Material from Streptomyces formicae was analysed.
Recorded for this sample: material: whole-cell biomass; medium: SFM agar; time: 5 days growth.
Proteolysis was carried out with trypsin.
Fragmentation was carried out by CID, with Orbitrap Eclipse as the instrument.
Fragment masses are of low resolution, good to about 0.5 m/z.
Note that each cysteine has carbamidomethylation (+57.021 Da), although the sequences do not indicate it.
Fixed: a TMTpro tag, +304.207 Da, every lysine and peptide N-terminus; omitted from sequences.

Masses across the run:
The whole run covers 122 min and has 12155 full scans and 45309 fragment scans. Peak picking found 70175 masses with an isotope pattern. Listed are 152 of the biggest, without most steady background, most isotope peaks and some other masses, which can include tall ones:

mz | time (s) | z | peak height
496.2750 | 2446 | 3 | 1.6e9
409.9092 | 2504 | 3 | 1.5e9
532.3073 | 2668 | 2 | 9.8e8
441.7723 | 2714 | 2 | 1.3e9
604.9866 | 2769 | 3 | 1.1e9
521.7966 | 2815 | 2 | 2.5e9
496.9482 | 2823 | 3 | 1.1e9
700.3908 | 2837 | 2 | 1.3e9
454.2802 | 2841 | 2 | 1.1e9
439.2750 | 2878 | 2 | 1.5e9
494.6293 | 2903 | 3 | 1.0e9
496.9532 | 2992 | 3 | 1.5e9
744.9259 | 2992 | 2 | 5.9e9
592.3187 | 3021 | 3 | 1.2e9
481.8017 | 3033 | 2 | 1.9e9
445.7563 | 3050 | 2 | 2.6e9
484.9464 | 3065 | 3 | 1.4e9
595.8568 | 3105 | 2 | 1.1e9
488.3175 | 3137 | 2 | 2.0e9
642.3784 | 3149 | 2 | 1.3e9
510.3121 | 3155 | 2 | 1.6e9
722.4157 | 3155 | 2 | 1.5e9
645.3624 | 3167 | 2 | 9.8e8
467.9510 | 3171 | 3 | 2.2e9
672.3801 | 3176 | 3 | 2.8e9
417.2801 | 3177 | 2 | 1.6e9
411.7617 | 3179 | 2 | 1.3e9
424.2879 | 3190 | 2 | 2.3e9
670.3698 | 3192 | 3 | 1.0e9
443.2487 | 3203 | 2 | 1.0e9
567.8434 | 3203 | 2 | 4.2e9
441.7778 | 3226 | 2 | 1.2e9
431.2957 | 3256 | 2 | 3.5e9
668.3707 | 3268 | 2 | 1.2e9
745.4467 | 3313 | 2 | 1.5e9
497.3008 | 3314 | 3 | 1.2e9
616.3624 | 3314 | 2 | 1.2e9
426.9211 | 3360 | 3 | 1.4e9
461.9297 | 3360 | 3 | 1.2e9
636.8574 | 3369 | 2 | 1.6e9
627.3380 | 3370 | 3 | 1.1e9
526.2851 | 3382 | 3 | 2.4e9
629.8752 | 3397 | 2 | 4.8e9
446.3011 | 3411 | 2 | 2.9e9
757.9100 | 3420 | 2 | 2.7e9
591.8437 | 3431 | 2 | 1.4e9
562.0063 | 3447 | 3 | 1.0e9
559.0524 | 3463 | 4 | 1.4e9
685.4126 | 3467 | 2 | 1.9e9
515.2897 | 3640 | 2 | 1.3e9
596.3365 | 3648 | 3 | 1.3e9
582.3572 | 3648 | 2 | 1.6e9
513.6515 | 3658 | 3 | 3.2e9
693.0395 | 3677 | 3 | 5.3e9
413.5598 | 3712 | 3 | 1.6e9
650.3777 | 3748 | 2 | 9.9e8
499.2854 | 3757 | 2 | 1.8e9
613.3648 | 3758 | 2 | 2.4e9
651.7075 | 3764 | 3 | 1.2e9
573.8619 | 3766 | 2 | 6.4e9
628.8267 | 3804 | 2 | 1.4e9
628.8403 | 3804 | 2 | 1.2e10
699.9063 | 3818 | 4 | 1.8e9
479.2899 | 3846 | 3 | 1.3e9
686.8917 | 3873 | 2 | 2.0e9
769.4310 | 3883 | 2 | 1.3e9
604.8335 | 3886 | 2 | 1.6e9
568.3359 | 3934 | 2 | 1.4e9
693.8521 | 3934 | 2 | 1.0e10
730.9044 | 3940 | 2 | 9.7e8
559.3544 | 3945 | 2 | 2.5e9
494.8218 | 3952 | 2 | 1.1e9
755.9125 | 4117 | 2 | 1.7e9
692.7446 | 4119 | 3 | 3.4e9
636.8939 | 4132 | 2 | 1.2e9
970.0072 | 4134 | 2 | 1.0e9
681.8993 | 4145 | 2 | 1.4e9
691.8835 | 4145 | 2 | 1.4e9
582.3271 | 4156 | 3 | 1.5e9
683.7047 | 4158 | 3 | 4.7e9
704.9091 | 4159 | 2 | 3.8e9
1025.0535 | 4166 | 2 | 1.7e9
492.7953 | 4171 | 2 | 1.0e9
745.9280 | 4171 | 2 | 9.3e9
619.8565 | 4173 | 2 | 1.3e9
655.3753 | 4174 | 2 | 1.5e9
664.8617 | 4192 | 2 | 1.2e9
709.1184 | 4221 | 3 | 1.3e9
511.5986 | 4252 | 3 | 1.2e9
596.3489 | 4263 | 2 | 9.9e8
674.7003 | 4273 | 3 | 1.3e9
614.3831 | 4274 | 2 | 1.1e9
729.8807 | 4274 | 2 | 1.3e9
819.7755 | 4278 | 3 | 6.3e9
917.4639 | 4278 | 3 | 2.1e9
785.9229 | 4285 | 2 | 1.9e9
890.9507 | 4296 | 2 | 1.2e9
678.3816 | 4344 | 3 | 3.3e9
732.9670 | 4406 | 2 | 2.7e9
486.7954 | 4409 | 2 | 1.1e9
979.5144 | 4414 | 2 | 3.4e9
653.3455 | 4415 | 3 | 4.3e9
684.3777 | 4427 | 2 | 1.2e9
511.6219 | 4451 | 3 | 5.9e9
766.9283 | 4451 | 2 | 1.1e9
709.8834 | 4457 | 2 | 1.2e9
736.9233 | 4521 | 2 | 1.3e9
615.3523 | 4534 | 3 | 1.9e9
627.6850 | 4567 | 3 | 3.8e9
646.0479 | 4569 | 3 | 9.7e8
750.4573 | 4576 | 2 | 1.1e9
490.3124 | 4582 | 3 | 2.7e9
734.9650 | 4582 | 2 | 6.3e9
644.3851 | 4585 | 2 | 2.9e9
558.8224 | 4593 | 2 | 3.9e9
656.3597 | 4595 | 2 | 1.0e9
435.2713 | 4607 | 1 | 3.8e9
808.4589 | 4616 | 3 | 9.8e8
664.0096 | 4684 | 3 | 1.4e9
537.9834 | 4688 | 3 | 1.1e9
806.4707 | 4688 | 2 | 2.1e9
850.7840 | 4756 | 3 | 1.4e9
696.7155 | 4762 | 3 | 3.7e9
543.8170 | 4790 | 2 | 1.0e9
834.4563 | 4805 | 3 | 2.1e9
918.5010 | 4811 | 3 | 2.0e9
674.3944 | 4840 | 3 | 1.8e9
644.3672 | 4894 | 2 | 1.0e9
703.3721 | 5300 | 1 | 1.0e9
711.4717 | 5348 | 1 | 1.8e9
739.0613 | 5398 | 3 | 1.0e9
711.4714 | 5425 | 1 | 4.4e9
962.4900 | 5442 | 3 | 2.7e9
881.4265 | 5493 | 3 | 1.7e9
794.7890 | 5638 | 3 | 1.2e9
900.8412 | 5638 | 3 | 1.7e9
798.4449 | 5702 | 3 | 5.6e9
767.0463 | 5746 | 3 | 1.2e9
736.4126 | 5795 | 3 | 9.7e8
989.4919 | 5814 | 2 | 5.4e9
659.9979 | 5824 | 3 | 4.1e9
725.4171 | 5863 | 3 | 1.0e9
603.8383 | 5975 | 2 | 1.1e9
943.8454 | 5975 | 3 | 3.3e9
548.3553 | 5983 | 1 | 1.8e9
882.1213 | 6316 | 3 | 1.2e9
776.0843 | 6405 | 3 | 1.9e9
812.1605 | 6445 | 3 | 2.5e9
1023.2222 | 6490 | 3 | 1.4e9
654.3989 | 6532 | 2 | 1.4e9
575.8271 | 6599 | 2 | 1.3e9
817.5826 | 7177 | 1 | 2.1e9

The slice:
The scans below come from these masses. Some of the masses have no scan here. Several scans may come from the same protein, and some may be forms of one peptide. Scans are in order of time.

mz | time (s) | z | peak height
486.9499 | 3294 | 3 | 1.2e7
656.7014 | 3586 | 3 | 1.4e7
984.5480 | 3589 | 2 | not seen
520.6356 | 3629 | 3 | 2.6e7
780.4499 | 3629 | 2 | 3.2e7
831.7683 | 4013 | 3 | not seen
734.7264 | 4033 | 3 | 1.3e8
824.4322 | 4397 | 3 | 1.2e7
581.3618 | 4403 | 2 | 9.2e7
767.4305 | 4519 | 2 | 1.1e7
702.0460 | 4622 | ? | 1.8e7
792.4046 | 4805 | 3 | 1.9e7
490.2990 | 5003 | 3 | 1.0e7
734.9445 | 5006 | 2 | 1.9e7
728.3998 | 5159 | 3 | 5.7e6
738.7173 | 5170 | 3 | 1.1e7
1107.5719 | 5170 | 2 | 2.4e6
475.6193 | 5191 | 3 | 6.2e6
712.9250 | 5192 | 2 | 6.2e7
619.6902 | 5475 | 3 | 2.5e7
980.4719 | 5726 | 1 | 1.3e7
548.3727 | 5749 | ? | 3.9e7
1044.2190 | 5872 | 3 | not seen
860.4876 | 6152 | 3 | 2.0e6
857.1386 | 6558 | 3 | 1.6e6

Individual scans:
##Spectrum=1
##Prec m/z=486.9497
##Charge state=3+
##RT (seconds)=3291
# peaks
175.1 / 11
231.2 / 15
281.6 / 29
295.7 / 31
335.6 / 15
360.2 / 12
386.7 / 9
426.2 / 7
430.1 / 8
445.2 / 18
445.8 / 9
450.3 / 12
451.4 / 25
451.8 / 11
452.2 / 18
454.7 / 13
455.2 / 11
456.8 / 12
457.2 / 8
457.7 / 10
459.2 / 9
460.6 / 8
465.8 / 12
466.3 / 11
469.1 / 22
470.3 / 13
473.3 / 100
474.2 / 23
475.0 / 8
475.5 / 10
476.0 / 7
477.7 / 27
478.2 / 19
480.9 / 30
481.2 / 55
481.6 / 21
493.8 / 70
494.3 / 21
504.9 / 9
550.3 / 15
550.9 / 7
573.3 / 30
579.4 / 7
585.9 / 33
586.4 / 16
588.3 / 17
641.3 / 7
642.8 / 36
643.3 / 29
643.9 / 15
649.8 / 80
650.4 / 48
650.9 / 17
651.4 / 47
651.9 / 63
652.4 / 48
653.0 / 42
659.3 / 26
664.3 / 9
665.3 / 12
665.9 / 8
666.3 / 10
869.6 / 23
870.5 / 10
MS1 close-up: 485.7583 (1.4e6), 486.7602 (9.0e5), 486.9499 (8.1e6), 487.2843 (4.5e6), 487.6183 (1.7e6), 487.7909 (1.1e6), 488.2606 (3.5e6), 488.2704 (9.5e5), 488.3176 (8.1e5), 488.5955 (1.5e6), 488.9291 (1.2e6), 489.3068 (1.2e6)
Rank 1: REPLADLANR
P(correct): 99%
Alternatives: n/a
Source protein: Trehalose 6-phosphate phosphatase (KY5_3677c, A0A291QB58)
Annotation:
  175.1 y1
  360.2 y3
  473.3 y4
  588.3 y5
  386.7 y7++
  869.6 y8
  231.2 b1++
  295.7 b2++
  493.8 b6++
  550.3 b7++
  585.9 b8++
  642.8 b9++
  455.2 y4-H2O
  641.3 y6-H2O
  426.2 y8-H2O++
  573.3 b2-NH3
  659.3 y6 or a3
  481.2 p-H2O+++
  474.2 y4 isotope
  870.5 y8 isotope

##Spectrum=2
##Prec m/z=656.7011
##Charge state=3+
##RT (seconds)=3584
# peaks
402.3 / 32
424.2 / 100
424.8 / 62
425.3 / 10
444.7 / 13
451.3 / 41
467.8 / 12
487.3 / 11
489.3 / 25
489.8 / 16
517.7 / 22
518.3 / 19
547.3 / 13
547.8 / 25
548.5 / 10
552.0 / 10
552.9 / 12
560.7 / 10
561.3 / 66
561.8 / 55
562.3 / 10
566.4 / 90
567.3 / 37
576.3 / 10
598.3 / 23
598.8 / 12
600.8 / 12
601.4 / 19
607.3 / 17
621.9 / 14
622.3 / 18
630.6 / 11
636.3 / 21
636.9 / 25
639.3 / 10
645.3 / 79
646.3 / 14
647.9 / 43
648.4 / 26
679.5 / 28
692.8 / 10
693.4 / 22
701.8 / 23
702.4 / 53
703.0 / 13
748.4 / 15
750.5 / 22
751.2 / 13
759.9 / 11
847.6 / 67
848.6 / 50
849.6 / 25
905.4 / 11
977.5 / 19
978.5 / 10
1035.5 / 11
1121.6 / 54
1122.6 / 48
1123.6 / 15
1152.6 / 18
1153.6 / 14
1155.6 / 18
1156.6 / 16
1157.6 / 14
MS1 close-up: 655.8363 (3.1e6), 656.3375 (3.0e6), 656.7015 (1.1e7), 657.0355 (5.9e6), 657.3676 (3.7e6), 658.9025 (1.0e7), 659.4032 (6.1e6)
Rank 1: ESNITGAGSPALDK
P(correct): 99%
Alternatives: n/a
Source protein: Oligopeptide ABC transporter, periplasmic oligopeptide-binding protein OppA (KY5_0067, A0A291Q0Q4)
Annotation:
  451.3 y1
  566.4 y2
  679.5 y3
  847.6 y5
  424.2 y5++
  467.8 y6++
  748.4 b4
  977.5 b7
  489.3 b7++
  517.7 b8++
  1121.6 b9
  561.3 b9++
  645.3 b11++
  701.8 b12++
  607.3 a3
  750.5 y4 or b13-H2O++
  567.3 y2 isotope
  978.5 b7 isotope
  1122.6 b9 isotope

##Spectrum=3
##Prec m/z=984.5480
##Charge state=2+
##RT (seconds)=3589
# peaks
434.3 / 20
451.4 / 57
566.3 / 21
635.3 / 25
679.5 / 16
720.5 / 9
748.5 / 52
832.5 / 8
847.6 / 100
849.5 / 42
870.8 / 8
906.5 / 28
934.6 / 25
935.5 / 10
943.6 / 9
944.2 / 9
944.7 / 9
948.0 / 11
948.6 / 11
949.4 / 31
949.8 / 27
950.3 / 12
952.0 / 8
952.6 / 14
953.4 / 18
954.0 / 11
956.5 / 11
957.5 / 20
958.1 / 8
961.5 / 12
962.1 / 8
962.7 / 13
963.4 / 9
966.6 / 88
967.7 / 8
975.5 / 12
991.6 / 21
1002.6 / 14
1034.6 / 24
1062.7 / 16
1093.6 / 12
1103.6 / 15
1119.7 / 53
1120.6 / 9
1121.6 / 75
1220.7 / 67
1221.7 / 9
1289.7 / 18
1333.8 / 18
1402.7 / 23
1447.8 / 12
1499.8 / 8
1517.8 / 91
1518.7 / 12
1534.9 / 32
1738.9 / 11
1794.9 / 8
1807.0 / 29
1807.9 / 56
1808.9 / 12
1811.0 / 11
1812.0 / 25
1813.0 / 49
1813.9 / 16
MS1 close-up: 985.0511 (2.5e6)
Same neutral mass as scan 2, in a different charge state and at about the same time. Recurring here: scan 2's b4, b9, y1, y2, y3 and y5.
Rank 1: ESNITGAGSPALDK
P(correct): 99%
Alternatives: n/a
Source protein: Oligopeptide ABC transporter, periplasmic oligopeptide-binding protein OppA (KY5_0067, A0A291Q0Q4)
Annotation:
  451.4 y1
  566.3 y2
  679.5 y3
  847.6 y5
  934.6 y6
  991.6 y7
  1062.7 y8
  1119.7 y9
  1220.7 y10
  1333.8 y11
  1447.8 y12
  1534.9 y13
  434.3 b1
  635.3 b3
  748.5 b4
  849.5 b5
  906.5 b6
  1034.6 b8
  1121.6 b9
  1289.7 b11
  1402.7 b12
  1517.8 b13
  832.5 b5-NH3
  1103.6 b9-H2O
  1499.8 b13-H2O
  720.5 a4
  975.5 p-H2O++
  935.5 y6 isotope
  1120.6 y9 isotope
  1221.7 y10 isotope
  1518.7 b13 isotope

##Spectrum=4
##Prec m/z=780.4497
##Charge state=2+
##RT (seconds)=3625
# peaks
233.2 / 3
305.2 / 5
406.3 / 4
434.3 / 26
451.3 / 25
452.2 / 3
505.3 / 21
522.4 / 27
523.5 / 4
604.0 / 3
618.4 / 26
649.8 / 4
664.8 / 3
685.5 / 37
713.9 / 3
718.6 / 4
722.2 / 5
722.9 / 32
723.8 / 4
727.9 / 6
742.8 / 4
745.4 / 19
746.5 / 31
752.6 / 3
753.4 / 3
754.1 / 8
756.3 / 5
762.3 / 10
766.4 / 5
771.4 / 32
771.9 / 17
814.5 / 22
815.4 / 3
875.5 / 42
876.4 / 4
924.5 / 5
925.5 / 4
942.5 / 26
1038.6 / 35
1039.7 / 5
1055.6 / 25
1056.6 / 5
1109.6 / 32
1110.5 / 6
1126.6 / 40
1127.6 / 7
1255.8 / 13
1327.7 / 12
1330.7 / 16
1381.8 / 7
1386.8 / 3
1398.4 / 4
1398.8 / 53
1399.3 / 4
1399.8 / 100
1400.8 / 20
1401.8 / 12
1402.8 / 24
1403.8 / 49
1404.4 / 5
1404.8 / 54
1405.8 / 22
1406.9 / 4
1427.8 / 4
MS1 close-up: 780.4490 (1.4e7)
Rank 1: EALQEYAK
P(correct): 99%
Alternatives: n/a
Source protein: Oligopeptide ABC transporter, periplasmic oligopeptide-binding protein OppA (KY5_0067, A0A291Q0Q4)
Annotation:
  451.3 y1
  522.4 y2
  685.5 y3
  814.5 y4
  942.5 y5
  1055.6 y6
  1126.6 y7
  434.3 b1
  505.3 b2
  618.4 b3
  746.5 b4
  875.5 b5
  1038.6 b6
  1109.6 b7
  924.5 y5-H2O
  406.3 a1
  718.6 a4
  771.4 p-H2O++
  452.2 y1 isotope
  523.5 y2 isotope
  815.4 y4 isotope
  876.4 b5 isotope
  1039.7 b6 isotope
  1056.6 y6 isotope
  1110.5 b7 isotope
  1127.6 y7 isotope

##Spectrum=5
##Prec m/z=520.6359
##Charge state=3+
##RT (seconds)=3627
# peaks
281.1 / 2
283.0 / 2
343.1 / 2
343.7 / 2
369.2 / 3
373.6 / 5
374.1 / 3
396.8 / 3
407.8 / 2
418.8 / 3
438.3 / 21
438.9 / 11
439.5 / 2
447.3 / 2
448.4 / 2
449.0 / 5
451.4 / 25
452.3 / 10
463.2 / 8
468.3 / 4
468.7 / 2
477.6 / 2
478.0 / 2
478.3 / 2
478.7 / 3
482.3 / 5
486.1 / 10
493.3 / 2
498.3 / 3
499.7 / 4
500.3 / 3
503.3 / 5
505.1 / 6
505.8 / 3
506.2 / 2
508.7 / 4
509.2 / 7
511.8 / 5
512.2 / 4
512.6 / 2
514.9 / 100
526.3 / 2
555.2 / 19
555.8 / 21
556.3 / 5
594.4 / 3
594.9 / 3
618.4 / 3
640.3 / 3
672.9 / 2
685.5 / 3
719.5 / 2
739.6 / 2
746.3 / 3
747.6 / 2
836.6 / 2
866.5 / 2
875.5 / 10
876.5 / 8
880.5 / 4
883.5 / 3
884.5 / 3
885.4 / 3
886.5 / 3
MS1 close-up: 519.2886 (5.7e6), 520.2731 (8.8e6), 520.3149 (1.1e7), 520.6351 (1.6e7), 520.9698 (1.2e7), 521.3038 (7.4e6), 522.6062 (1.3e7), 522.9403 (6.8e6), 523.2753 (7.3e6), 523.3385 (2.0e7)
The same neutral mass as scan 4, in a different charge state and at about the same time. Recurring here: scan 4's b3, b5, y1 and y3.
Rank 1: EALQEYAK
P(correct): 95%
Alternatives: n/a
Source protein: Oligopeptide ABC transporter, periplasmic oligopeptide-binding protein OppA (KY5_0067, A0A291Q0Q4)
Annotation:
  451.4 y1
  685.5 y3
  618.4 b3
  875.5 b5
  438.3 b5++
  555.8 b7++
  514.9 p-H2O+++
  452.3 y1 isotope

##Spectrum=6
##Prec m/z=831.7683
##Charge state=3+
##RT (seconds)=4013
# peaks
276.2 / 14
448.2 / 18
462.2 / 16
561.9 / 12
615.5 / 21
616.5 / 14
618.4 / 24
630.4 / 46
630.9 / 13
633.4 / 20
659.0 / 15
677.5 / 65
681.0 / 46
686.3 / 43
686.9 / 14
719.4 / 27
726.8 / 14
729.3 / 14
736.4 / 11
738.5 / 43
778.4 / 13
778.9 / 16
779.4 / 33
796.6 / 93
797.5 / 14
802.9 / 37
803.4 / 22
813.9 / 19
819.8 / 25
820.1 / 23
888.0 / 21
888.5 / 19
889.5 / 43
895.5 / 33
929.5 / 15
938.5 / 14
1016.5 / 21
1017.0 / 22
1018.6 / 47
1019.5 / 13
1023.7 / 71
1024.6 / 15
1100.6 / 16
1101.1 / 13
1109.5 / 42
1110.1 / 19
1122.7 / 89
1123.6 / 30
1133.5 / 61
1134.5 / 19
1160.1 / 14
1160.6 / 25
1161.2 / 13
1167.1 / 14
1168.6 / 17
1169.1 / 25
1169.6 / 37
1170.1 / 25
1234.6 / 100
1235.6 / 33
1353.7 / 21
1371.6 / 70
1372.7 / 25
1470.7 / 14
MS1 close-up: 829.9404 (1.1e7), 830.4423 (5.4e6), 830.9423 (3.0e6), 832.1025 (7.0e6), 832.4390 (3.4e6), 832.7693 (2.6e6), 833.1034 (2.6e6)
Rank 1: NLTYVQVHTDEGLTGVGETR
P(correct): 99%
Alternatives: n/a
Source protein: Gluconate dehydratase (KY5_6807c, A0A291QK64)
Annotation:
  276.2 y2
  462.2 y4
  618.4 y6
  719.4 y7
  889.5 y9
  1018.6 y10
  1133.5 y11
  1234.6 y12
  1371.6 y13
  686.3 y13++
  1470.7 y14
  633.4 b3
  796.6 b4
  895.5 b5
  1023.7 b6
  1122.7 b7
  561.9 b7++
  630.4 b8++
  681.0 b9++
  738.5 b10++
  802.9 b11++
  888.0 b13++
  938.5 b14++
  1017.0 b16++
  1109.5 b18++
  1160.6 b19++
  1353.7 y13-H2O
  778.4 b4-H2O
  929.5 b14-H2O++
  1100.6 b18-H2O++
  797.5 b4 isotope
  1019.5 y10 isotope
  1024.6 b6 isotope
  1123.6 b7 isotope
  1134.5 y11 isotope
  1235.6 y12 isotope
  1372.7 y13 isotope

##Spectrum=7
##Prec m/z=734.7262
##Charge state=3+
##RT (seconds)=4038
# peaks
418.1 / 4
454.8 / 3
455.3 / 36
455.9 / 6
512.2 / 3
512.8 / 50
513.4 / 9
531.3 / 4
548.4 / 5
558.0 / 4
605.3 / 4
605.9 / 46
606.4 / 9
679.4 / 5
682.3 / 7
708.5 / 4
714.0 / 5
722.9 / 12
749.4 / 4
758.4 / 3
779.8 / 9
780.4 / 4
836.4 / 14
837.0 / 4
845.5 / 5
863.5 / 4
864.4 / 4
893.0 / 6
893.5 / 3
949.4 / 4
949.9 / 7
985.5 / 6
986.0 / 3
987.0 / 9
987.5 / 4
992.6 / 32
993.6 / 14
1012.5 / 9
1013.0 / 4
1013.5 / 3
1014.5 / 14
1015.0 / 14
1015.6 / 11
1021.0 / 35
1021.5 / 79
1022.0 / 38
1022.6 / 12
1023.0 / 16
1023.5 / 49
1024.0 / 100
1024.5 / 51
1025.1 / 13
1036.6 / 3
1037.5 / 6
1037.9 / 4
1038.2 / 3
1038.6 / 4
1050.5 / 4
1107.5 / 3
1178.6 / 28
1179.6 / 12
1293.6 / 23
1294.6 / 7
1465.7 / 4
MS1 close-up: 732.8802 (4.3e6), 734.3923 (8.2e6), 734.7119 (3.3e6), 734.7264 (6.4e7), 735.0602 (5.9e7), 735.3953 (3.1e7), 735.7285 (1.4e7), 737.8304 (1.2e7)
Rank 1: KGDDADFSNIINER
P(correct): 99%
Alternatives: n/a
Source protein: Oligopeptide ABC transporter, periplasmic oligopeptide-binding protein OppA (KY5_0067, A0A291Q0Q4)
Annotation:
  418.1 y3
  531.3 y4
  758.4 y6
  845.5 y7
  992.6 y8
  1107.5 y9
  1178.6 y10
  1293.6 y11
  1465.7 y13
  455.3 b3++
  1024.5 b4
  512.8 b4++
  548.4 b5++
  605.9 b6++
  679.4 b7++
  722.9 b8++
  779.8 b9++
  836.4 b10++
  893.0 b11++
  1014.5 b13++
  714.0 b8-H2O++
  993.6 y8 isotope
  1179.6 y10 isotope
  1294.6 y11 isotope

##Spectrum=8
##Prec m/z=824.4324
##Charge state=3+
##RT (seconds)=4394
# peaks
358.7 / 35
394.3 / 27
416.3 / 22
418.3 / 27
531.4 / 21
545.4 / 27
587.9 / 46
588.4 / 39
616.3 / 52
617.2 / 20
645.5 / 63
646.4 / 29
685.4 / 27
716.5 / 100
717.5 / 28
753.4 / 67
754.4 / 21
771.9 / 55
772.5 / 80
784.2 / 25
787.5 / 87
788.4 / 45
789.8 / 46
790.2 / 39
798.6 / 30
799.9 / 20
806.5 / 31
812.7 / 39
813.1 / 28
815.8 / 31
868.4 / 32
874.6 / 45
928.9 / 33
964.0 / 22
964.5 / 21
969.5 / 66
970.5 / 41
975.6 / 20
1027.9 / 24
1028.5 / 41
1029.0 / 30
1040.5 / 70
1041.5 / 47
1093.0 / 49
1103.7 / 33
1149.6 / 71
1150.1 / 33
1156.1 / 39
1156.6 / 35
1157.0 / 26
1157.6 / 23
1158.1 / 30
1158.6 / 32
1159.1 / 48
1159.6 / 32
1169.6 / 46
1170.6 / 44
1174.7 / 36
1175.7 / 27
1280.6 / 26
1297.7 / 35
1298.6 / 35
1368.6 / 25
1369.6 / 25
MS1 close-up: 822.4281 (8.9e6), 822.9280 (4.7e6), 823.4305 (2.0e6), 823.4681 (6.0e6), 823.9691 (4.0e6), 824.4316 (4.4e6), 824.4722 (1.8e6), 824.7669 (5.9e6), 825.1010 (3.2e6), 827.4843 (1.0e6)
Rank 1: LLNAASTQAQEATDHAEQLR
P(correct): 99%
Alternatives: n/a
Source protein: Putative M protein (KY5_5515c, A0A291QGF4)
Annotation:
  416.3 y3
  545.4 y4
  616.3 y5
  753.4 y6
  868.4 y7
  969.5 y8
  1040.5 y9
  1169.6 y10
  1297.7 y11
  1368.6 y12
  1027.9 y19++
  418.3 b1
  531.4 b2
  645.5 b3
  787.5 b5
  394.3 b5++
  874.6 b6
  975.6 b7
  1103.7 b8
  1174.7 b9
  928.9 b15++
  964.0 b16++
  1028.5 b17++
  1093.0 b18++
  1149.6 b19++
  1280.6 y11-NH3
  716.5 b4 or b11++
  617.2 y5 isotope
  646.4 b3 isotope
  754.4 y6 isotope
  788.4 b5 isotope
  970.5 y8 isotope
  1041.5 y9 isotope
  1175.7 b9 isotope
  1298.6 y11 isotope
  1369.6 y12 isotope

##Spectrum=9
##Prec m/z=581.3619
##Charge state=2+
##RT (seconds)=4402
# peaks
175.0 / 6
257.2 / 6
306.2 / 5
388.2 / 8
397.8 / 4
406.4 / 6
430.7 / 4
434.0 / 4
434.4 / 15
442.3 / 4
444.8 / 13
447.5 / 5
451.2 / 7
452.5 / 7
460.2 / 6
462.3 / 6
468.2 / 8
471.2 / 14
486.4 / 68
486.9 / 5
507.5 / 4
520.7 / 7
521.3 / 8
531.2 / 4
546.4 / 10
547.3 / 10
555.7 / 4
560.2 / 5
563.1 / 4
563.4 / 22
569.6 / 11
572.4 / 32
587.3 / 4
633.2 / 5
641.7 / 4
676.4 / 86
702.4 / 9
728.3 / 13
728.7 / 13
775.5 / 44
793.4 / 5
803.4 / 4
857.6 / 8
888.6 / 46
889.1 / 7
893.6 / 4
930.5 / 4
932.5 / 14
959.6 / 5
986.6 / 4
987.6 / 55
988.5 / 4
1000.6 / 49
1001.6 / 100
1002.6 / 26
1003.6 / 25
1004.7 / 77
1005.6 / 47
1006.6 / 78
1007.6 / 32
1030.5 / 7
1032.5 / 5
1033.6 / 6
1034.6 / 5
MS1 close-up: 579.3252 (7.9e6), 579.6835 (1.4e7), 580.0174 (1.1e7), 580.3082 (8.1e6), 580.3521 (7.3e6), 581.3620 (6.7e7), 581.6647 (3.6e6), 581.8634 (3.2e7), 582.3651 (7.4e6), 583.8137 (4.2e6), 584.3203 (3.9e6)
Rank 1: ELEVLVR
P(correct): 98%
Alternatives: n/a
Source protein: Putative M protein (KY5_5515c, A0A291QGF4)
Annotation:
  175.0 y1
  486.4 y4
  728.7 y6
  434.4 b1
  547.3 b2
  676.4 b3
  775.5 b4
  888.6 b5
  987.6 b6
  257.2 y2-NH3
  406.4 a1
  959.6 a6
  572.4 p-H2O++
  988.5 b6 isotope

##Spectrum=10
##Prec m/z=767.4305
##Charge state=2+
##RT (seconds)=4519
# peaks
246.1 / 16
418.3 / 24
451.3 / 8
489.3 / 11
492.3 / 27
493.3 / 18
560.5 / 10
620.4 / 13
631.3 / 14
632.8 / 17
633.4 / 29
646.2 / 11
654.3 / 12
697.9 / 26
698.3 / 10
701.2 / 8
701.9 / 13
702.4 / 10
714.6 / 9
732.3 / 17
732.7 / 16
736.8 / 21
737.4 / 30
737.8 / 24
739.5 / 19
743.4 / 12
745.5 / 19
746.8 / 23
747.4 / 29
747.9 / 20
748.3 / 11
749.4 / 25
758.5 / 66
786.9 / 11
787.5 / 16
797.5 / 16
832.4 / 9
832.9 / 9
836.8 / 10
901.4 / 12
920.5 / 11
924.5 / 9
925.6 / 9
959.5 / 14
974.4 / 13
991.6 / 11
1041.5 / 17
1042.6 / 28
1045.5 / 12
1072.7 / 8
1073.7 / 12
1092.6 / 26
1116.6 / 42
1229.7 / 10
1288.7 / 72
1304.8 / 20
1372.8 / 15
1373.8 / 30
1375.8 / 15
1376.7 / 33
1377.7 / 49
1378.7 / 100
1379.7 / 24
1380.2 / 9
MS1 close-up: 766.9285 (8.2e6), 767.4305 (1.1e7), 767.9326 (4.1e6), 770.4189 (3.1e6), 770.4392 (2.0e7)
Rank 1: LAAAEQALTDAR
P(correct): 99%
Alternatives: n/a
Source protein: Putative M protein (KY5_5515c, A0A291QGF4)
Annotation:
  246.1 y2
  646.2 y6
  974.4 y9
  1045.5 y10
  1116.6 y11
  418.3 b1
  489.3 b2
  560.5 b3
  631.3 b4
  959.5 b7
  1072.7 b8
  1288.7 b10
  758.5 p-H2O++

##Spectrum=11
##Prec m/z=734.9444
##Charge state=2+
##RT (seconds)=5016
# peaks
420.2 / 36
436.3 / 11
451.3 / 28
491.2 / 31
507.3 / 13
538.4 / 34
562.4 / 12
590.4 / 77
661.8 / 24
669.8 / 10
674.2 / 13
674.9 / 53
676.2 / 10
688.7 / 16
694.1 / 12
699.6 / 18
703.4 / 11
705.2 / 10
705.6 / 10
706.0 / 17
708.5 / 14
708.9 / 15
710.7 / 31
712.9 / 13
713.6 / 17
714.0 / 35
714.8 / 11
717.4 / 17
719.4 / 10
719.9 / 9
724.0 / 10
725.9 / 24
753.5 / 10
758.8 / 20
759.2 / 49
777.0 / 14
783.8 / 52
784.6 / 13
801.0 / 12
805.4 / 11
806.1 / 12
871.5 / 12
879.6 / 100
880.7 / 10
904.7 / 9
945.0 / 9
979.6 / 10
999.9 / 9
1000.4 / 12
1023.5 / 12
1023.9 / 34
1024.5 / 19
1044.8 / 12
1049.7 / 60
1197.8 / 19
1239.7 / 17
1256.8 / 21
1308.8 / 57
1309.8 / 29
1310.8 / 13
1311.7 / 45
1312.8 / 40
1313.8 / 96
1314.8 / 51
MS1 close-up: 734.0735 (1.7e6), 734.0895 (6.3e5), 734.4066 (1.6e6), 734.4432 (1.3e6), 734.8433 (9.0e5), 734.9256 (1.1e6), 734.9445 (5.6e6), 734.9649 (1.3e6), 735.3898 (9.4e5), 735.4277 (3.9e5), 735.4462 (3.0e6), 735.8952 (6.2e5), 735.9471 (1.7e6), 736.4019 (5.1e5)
Rank 1: DAVPALAALAPR
P(correct): 99%
Alternatives: n/a
Source protein: Trehalose 6-phosphate phosphatase (KY5_3677c, A0A291QB58)
Annotation:
  879.6 y9
  1049.7 y11
  420.2 b1
  491.2 b2
  590.4 b3
  871.5 b6
  1197.8 b10
  562.4 a3
  725.9 p-H2O++
  880.7 y9 isotope

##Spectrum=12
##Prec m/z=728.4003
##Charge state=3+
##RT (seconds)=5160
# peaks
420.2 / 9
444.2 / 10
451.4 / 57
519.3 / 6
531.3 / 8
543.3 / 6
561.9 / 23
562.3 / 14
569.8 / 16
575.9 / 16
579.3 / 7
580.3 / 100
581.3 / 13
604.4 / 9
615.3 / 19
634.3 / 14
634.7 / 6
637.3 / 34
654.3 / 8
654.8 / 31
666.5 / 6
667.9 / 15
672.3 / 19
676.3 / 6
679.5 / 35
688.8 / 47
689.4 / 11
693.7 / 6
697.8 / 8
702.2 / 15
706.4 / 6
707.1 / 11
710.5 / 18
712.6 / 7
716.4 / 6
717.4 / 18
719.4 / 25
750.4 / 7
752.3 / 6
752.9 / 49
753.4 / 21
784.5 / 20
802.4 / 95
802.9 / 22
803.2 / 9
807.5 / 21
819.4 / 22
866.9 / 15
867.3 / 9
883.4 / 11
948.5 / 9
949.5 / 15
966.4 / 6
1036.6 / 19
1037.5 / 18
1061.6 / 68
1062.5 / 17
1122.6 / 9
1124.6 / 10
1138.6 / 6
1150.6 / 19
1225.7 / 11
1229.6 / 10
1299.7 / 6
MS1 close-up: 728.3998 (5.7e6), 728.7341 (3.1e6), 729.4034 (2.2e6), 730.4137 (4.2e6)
Rank 1: AGDDLGDLPAFGAVEK
P(correct): 99%
Alternatives: n/a
Source protein: Trehalose 6-phosphate phosphatase (KY5_3677c, A0A291QB58)
Annotation:
  451.4 y1
  580.3 y2
  679.5 y3
  750.4 y4
  807.5 y5
  1122.6 y8
  561.9 y8++
  948.5 b7
  1061.6 b8
  531.3 b8++
  1229.6 b10
  615.3 b10++
  688.8 b11++
  717.4 b12++
  752.9 b13++
  802.4 b14++
  866.9 b15++ or y14-H2O++
  581.3 y2 isotope
  1062.5 b8 isotope

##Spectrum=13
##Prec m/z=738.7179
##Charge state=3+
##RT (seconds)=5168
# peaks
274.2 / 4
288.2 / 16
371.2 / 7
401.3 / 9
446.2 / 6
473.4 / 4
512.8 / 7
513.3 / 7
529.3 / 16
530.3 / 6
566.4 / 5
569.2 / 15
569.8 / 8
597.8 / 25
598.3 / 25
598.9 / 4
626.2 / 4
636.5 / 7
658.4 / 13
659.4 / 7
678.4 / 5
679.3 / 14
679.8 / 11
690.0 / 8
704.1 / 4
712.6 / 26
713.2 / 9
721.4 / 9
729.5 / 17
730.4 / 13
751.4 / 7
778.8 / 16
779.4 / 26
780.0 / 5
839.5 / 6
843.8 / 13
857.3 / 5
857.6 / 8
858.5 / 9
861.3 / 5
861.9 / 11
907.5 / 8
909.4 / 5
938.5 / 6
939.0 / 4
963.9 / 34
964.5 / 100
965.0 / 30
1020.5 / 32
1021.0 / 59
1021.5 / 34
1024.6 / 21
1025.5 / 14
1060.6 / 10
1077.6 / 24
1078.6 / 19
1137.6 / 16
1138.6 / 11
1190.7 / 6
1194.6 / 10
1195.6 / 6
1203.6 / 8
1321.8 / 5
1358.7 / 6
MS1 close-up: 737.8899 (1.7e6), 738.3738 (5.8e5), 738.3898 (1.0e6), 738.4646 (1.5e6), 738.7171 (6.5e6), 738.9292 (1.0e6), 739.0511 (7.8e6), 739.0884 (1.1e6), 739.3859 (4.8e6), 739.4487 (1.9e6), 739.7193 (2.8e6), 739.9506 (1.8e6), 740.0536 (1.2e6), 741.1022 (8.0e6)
Rank 1: PAYDSADIGYQAEQLLR
P(correct): 99%
Alternatives: n/a
Source protein: Putative M protein (KY5_5515c, A0A291QGF4)
Annotation:
  288.2 y2
  401.3 y3
  529.3 y4
  658.4 y5
  729.5 y6
  857.6 y7
  1077.6 y9
  1190.7 y10
  473.4 b2
  636.5 b3
  751.4 b4
  909.4 b6
  1024.6 b7
  1137.6 b8
  569.2 b8++
  1194.6 b9
  597.8 b9++
  679.3 b10++
  778.8 b12++
  843.8 b13++
  964.5 b15++
  1021.0 b16++
  839.5 y7-H2O
  1060.6 y9-NH3
  659.4 y5 isotope
  1025.5 b7 isotope
  1078.6 y9 isotope
  1138.6 b8 isotope
  1195.6 b9 isotope

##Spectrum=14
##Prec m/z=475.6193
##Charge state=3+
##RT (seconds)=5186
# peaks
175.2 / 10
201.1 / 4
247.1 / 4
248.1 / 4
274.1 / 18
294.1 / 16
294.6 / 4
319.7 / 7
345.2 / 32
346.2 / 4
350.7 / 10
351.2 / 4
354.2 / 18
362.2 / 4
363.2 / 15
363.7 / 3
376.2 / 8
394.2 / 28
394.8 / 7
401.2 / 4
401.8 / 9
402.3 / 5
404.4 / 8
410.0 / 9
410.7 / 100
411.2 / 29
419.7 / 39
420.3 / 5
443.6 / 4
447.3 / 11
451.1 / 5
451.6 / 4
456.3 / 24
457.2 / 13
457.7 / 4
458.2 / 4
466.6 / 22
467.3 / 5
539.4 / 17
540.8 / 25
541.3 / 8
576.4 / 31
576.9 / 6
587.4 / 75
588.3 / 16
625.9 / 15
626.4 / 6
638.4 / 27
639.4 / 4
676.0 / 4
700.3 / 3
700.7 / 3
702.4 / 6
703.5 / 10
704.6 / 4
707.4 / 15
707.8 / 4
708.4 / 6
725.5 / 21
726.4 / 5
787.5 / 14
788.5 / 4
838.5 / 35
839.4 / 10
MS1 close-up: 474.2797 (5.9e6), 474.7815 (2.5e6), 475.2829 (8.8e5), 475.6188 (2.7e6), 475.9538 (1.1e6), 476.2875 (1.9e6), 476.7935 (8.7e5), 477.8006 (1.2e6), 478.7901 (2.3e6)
Rank 1: YAVSLIEAVR
P(correct): 99%
Alternatives: n/a
Source protein: Gluconate dehydratase (KY5_6807c, A0A291QK64)
Annotation:
  175.2 y1
  274.1 y2
  345.2 y3
  587.4 y5
  294.1 y5++
  350.7 y6++
  787.5 y7
  394.2 y7++
  539.4 b2
  638.4 b3
  725.5 b4
  838.5 b5
  419.7 b5++
  540.8 b7++
  576.4 b8++
  625.9 b9++
  456.3 y4-H2O
  707.4 b4-H2O
  410.7 b5-H2O++
  588.3 y5 isotope
  639.4 b3 isotope
  726.4 b4 isotope
  788.5 y7 isotope
  839.4 b5 isotope

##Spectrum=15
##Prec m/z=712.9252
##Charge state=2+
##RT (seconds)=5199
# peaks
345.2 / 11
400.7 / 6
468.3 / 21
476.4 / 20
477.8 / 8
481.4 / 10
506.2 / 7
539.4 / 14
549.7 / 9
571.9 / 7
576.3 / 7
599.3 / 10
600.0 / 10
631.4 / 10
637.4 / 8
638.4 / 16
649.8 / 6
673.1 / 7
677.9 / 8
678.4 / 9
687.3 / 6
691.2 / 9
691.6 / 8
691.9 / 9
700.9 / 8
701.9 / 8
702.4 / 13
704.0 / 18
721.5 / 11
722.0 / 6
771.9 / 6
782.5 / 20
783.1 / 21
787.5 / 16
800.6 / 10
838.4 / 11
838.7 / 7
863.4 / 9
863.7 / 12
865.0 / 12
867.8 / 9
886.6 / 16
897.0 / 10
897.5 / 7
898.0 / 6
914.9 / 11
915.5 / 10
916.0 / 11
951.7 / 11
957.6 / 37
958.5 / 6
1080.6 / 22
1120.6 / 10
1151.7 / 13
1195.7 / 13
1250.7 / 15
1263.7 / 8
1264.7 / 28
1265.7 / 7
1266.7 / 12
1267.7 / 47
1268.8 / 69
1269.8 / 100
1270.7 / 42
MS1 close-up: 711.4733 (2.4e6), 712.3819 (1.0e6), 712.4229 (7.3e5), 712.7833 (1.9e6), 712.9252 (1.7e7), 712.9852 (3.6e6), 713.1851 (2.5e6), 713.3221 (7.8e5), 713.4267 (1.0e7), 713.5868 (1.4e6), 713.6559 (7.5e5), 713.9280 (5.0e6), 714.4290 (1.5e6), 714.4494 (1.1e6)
Same neutral mass as scan 14, at another charge and at about the same time. The peaks in common include that scan's b2, b3, b5, y3 and y7.
Rank 1: YAVSLIEAVR
P(correct): 99%
Alternatives: n/a
Source protein: Gluconate dehydratase (KY5_6807c, A0A291QK64)
Annotation:
  345.2 y3
  787.5 y7
  886.6 y8
  957.6 y9
  468.3 b1
  539.4 b2
  638.4 b3
  838.4 b5
  951.7 b6
  1080.6 b7
  1151.7 b8
  1250.7 b9
  704.0 p-H2O++
  958.5 y9 isotope

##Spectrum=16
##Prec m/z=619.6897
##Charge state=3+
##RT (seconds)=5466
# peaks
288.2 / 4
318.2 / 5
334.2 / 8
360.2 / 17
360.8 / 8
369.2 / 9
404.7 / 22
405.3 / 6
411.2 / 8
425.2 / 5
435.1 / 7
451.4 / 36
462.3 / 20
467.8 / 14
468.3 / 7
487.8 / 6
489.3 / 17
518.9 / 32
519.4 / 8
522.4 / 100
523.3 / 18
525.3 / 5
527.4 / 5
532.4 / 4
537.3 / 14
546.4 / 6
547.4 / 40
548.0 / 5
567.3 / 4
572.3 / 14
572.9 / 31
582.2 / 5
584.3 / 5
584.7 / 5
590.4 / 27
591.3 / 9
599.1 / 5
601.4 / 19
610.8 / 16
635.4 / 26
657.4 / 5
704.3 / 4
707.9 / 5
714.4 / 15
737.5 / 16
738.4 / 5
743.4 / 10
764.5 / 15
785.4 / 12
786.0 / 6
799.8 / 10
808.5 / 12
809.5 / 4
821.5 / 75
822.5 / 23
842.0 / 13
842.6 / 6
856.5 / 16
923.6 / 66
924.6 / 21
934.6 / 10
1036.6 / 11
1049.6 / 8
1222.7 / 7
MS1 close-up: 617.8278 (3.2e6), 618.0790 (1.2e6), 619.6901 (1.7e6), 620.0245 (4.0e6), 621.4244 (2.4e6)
Rank 1: AITFADLGELPHLR
P(correct): 99%
Alternatives: n/a
Source protein: Putative cytochrome P450 (KY5_5349, A0A291QFR4)
Annotation:
  288.2 y2
  425.2 y3
  522.4 y4
  635.4 y5
  318.2 y5++
  764.5 y6
  821.5 y7
  411.2 y7++
  934.6 y8
  467.8 y8++
  1049.6 y9
  525.3 y9++
  489.3 b2
  590.4 b3
  737.5 b4
  808.5 b5
  404.7 b5++
  923.6 b6
  462.3 b6++
  1036.6 b7
  518.9 b7++
  547.4 b8++
  1222.7 b9
  785.4 b12++
  842.0 b13++
  572.3 b3-H2O
  707.9 b11-H2O++
  523.3 y4 isotope
  591.3 b3 isotope
  738.4 b4 isotope
  809.5 b5 isotope
  822.5 y7 isotope
  924.6 b6 isotope

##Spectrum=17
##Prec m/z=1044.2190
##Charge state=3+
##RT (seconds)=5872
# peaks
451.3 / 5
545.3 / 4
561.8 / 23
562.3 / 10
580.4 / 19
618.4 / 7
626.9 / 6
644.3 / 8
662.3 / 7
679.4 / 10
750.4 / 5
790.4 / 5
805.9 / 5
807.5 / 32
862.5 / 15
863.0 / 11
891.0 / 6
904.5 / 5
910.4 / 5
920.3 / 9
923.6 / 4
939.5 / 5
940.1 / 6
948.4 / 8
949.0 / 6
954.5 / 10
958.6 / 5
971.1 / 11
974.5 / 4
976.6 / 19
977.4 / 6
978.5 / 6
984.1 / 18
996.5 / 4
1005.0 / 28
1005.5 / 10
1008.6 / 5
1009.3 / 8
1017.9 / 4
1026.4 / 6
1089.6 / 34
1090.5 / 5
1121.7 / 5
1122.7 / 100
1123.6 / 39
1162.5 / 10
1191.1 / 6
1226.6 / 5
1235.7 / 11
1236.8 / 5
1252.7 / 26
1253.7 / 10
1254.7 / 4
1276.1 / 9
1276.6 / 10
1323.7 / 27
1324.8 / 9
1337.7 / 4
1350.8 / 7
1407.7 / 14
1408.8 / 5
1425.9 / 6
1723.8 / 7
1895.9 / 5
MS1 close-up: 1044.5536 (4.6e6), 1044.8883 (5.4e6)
Compared with scan 12, the neutral mass is about 947.46 Da heavier. Recurring here: that scan's y1, y2, y3, y4, y5, y8 and y8++. Moved by the same mass, divided by the ion's charge: that scan's b7 to 1895.9 (b16 here), b8++ to 1005.0 (b17++ here), b12++ to 1191.1 (b21++ here), b14++ to 1276.6 (b23++ here).
Rank 1: EVGAESVLYAGDDLGDLPAFGAVEK
P(correct): 99%
Alternatives: n/a
Source protein: Trehalose 6-phosphate phosphatase (KY5_3677c, A0A291QB58)
Annotation:
  451.3 y1
  580.4 y2
  679.4 y3
  750.4 y4
  807.5 y5
  954.5 y6
  1122.7 y8
  561.8 y8++
  1235.7 y9
  618.4 y9++
  1350.8 y10
  1407.7 y11
  904.5 y15++
  790.4 b5
  976.6 b7
  1089.6 b8
  1252.7 b9
  1323.7 b10
  805.9 b13++
  1723.8 b14
  862.5 b14++
  891.0 b15++
  1895.9 b16
  1005.0 b17++
  1191.1 b21++
  1276.6 b23++
  1008.6 y7-NH3
  644.3 b4-NH3
  958.6 b7-H2O
  939.5 b16-H2O++
  562.3 a3 or y2-H2O
  977.4 b7 isotope
  1090.5 b8 isotope
  1123.6 y8 isotope
  1236.8 y9 isotope
  1253.7 b9 isotope
  1324.8 b10 isotope
  1408.8 y11 isotope

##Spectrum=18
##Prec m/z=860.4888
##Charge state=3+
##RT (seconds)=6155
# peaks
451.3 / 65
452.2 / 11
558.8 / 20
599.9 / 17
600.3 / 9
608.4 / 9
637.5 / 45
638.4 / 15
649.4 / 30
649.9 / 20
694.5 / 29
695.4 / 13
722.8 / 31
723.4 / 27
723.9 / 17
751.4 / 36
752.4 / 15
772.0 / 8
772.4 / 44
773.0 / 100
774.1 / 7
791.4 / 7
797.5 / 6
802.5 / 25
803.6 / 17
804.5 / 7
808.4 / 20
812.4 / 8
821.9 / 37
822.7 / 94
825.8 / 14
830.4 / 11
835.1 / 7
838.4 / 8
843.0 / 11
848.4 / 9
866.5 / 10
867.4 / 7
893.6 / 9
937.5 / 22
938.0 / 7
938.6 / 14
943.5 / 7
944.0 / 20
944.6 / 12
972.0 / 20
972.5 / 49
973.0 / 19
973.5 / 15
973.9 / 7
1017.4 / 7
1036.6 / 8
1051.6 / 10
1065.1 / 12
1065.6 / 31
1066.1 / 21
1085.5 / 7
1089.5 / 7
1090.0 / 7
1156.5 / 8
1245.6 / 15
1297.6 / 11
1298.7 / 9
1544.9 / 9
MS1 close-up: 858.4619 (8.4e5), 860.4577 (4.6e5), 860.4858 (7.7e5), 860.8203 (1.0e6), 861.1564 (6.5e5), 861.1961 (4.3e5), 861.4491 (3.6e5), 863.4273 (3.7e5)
Rank 1: AVAAGQPADIVFVVADGGWK
P(correct): 99%
Alternatives: n/a
Source protein: O-phosphoserine sulfhydrylase (KY5_3048c, A0A291Q970)
Annotation:
  451.3 y1
  637.5 y2
  694.5 y3
  751.4 y4
  866.5 y5
  937.5 y6
  1036.6 y7
  1017.4 y17++
  802.5 b6
  1085.5 b9
  599.9 b10++
  1297.6 b11
  649.4 b11++
  722.8 b12++
  772.4 b13++
  821.9 b14++
  943.5 b17++
  972.5 b18++
  1065.6 b19++
  944.6 y15-H2O++
  848.4 y5-H2O or b15-H2O++
  452.2 y1 isotope
  638.4 y2 isotope
  695.4 y3 isotope
  752.4 y4 isotope
  1298.7 b11 isotope

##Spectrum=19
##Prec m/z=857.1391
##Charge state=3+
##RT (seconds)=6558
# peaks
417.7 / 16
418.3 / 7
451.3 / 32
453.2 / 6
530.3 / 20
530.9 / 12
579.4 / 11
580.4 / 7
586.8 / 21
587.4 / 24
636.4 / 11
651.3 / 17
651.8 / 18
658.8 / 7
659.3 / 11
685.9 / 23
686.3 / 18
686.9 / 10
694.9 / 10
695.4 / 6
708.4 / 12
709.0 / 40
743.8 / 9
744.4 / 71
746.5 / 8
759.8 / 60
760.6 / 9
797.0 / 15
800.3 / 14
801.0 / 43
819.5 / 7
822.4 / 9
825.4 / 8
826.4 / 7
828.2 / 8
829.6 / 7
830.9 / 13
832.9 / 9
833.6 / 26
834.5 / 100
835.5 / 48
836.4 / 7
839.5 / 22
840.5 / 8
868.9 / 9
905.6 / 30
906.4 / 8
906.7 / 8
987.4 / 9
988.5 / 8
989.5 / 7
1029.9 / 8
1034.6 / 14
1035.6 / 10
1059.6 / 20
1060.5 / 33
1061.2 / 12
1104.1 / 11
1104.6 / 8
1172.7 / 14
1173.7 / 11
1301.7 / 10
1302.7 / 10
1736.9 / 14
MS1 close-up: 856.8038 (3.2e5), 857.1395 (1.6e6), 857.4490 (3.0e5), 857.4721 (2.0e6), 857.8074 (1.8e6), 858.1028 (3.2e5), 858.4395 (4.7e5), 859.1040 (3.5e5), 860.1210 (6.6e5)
Rank 1: VQDVLEALESFEAPTGGAK
P(correct): 99%
Alternatives: n/a
Source protein: Putative M protein (KY5_5515c, A0A291QGF4)
Annotation:
  451.3 y1
  579.4 y3
  636.4 y4
  834.5 y6
  417.7 y6++
  905.6 y7
  453.2 y7++
  1034.6 y8
  746.5 b4
  1059.6 b7
  530.3 b7++
  1172.7 b8
  586.8 b8++
  1301.7 b9
  651.8 b9++
  694.9 b10++
  832.9 b12++
  868.9 b13++
  1060.5 b18++
  685.9 b10-H2O++
  759.8 b11-H2O++
  835.5 y6 isotope
  906.4 y7 isotope
  1035.6 y8 isotope
  1173.7 b8 isotope

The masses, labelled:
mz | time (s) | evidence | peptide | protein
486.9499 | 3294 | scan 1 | REPLADLANR | Trehalose 6-phosphate phosphatase (A0A291QB58)
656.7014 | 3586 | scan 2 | ESNITGAGSPALDK | Oligopeptide ABC transporter, periplasmic oligopeptide-binding protein OppA (A0A291Q0Q4)
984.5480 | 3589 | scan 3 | ESNITGAGSPALDK | Oligopeptide ABC transporter, periplasmic oligopeptide-binding protein OppA (A0A291Q0Q4)
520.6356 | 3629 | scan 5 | EALQEYAK | Oligopeptide ABC transporter, periplasmic oligopeptide-binding protein OppA (A0A291Q0Q4)
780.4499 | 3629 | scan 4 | EALQEYAK | Oligopeptide ABC transporter, periplasmic oligopeptide-binding protein OppA (A0A291Q0Q4)
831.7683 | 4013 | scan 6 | NLTYVQVHTDEGLTGVGETR | Gluconate dehydratase (A0A291QK64)
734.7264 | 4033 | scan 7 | KGDDADFSNIINER | Oligopeptide ABC transporter, periplasmic oligopeptide-binding protein OppA (A0A291Q0Q4)
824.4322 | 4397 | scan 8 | LLNAASTQAQEATDHAEQLR | Putative M protein (A0A291QGF4)
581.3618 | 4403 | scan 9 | ELEVLVR | Putative M protein (A0A291QGF4)
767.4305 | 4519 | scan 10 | LAAAEQALTDAR | Putative M protein (A0A291QGF4)
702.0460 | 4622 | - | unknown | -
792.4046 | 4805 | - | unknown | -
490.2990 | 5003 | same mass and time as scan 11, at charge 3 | DAVPALAALAPR | Trehalose 6-phosphate phosphatase (A0A291QB58)
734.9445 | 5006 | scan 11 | DAVPALAALAPR | Trehalose 6-phosphate phosphatase (A0A291QB58)
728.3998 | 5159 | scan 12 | AGDDLGDLPAFGAVEK | Trehalose 6-phosphate phosphatase (A0A291QB58)
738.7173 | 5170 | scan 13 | PAYDSADIGYQAEQLLR | Putative M protein (A0A291QGF4)
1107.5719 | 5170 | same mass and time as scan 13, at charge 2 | PAYDSADIGYQAEQLLR | Putative M protein (A0A291QGF4)
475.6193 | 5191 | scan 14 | YAVSLIEAVR | Gluconate dehydratase (A0A291QK64)
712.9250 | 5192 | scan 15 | YAVSLIEAVR | Gluconate dehydratase (A0A291QK64)
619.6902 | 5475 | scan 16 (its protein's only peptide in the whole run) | AITFADLGELPHLR | Putative cytochrome P450 (A0A291QFR4) (rests on one peptide)
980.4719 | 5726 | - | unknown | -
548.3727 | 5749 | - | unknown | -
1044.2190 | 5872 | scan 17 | EVGAESVLYAGDDLGDLPAFGAVEK | Trehalose 6-phosphate phosphatase (A0A291QB58)
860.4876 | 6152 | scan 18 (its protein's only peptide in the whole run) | AVAAGQPADIVFVVADGGWK | O-phosphoserine sulfhydrylase (A0A291Q970) (rests on one peptide)
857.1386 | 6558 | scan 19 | VQDVLEALESFEAPTGGAK | Putative M protein (A0A291QGF4)

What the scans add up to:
- Scans 1, 11, 12 and 17: 4 peptides of Trehalose 6-phosphate phosphatase (KY5_3677c, A0A291QB58). These scans cover residues 61-72, 176-185 and 216-240 of its 287 residues.
- Scans 2, 3, 4, 5 and 7: 3 peptides of Oligopeptide ABC transporter, periplasmic oligopeptide-binding protein OppA (KY5_0067, A0A291Q0Q4). These scans cover residues 438-451, 480-493 and 517-524 of its 560 residues.
- Scans 6, 14 and 15: 2 peptides of Gluconate dehydratase (KY5_6807c, A0A291QK64). These scans cover residues 17-36 and 169-178 of its 392 residues.
- Scans 8, 9, 10, 13 and 19: 5 peptides of Putative M protein (KY5_5515c, A0A291QGF4). These scans cover residues 40-56, 200-219, 565-576, 1234-1240 and 1252-1270 of its 1300 residues.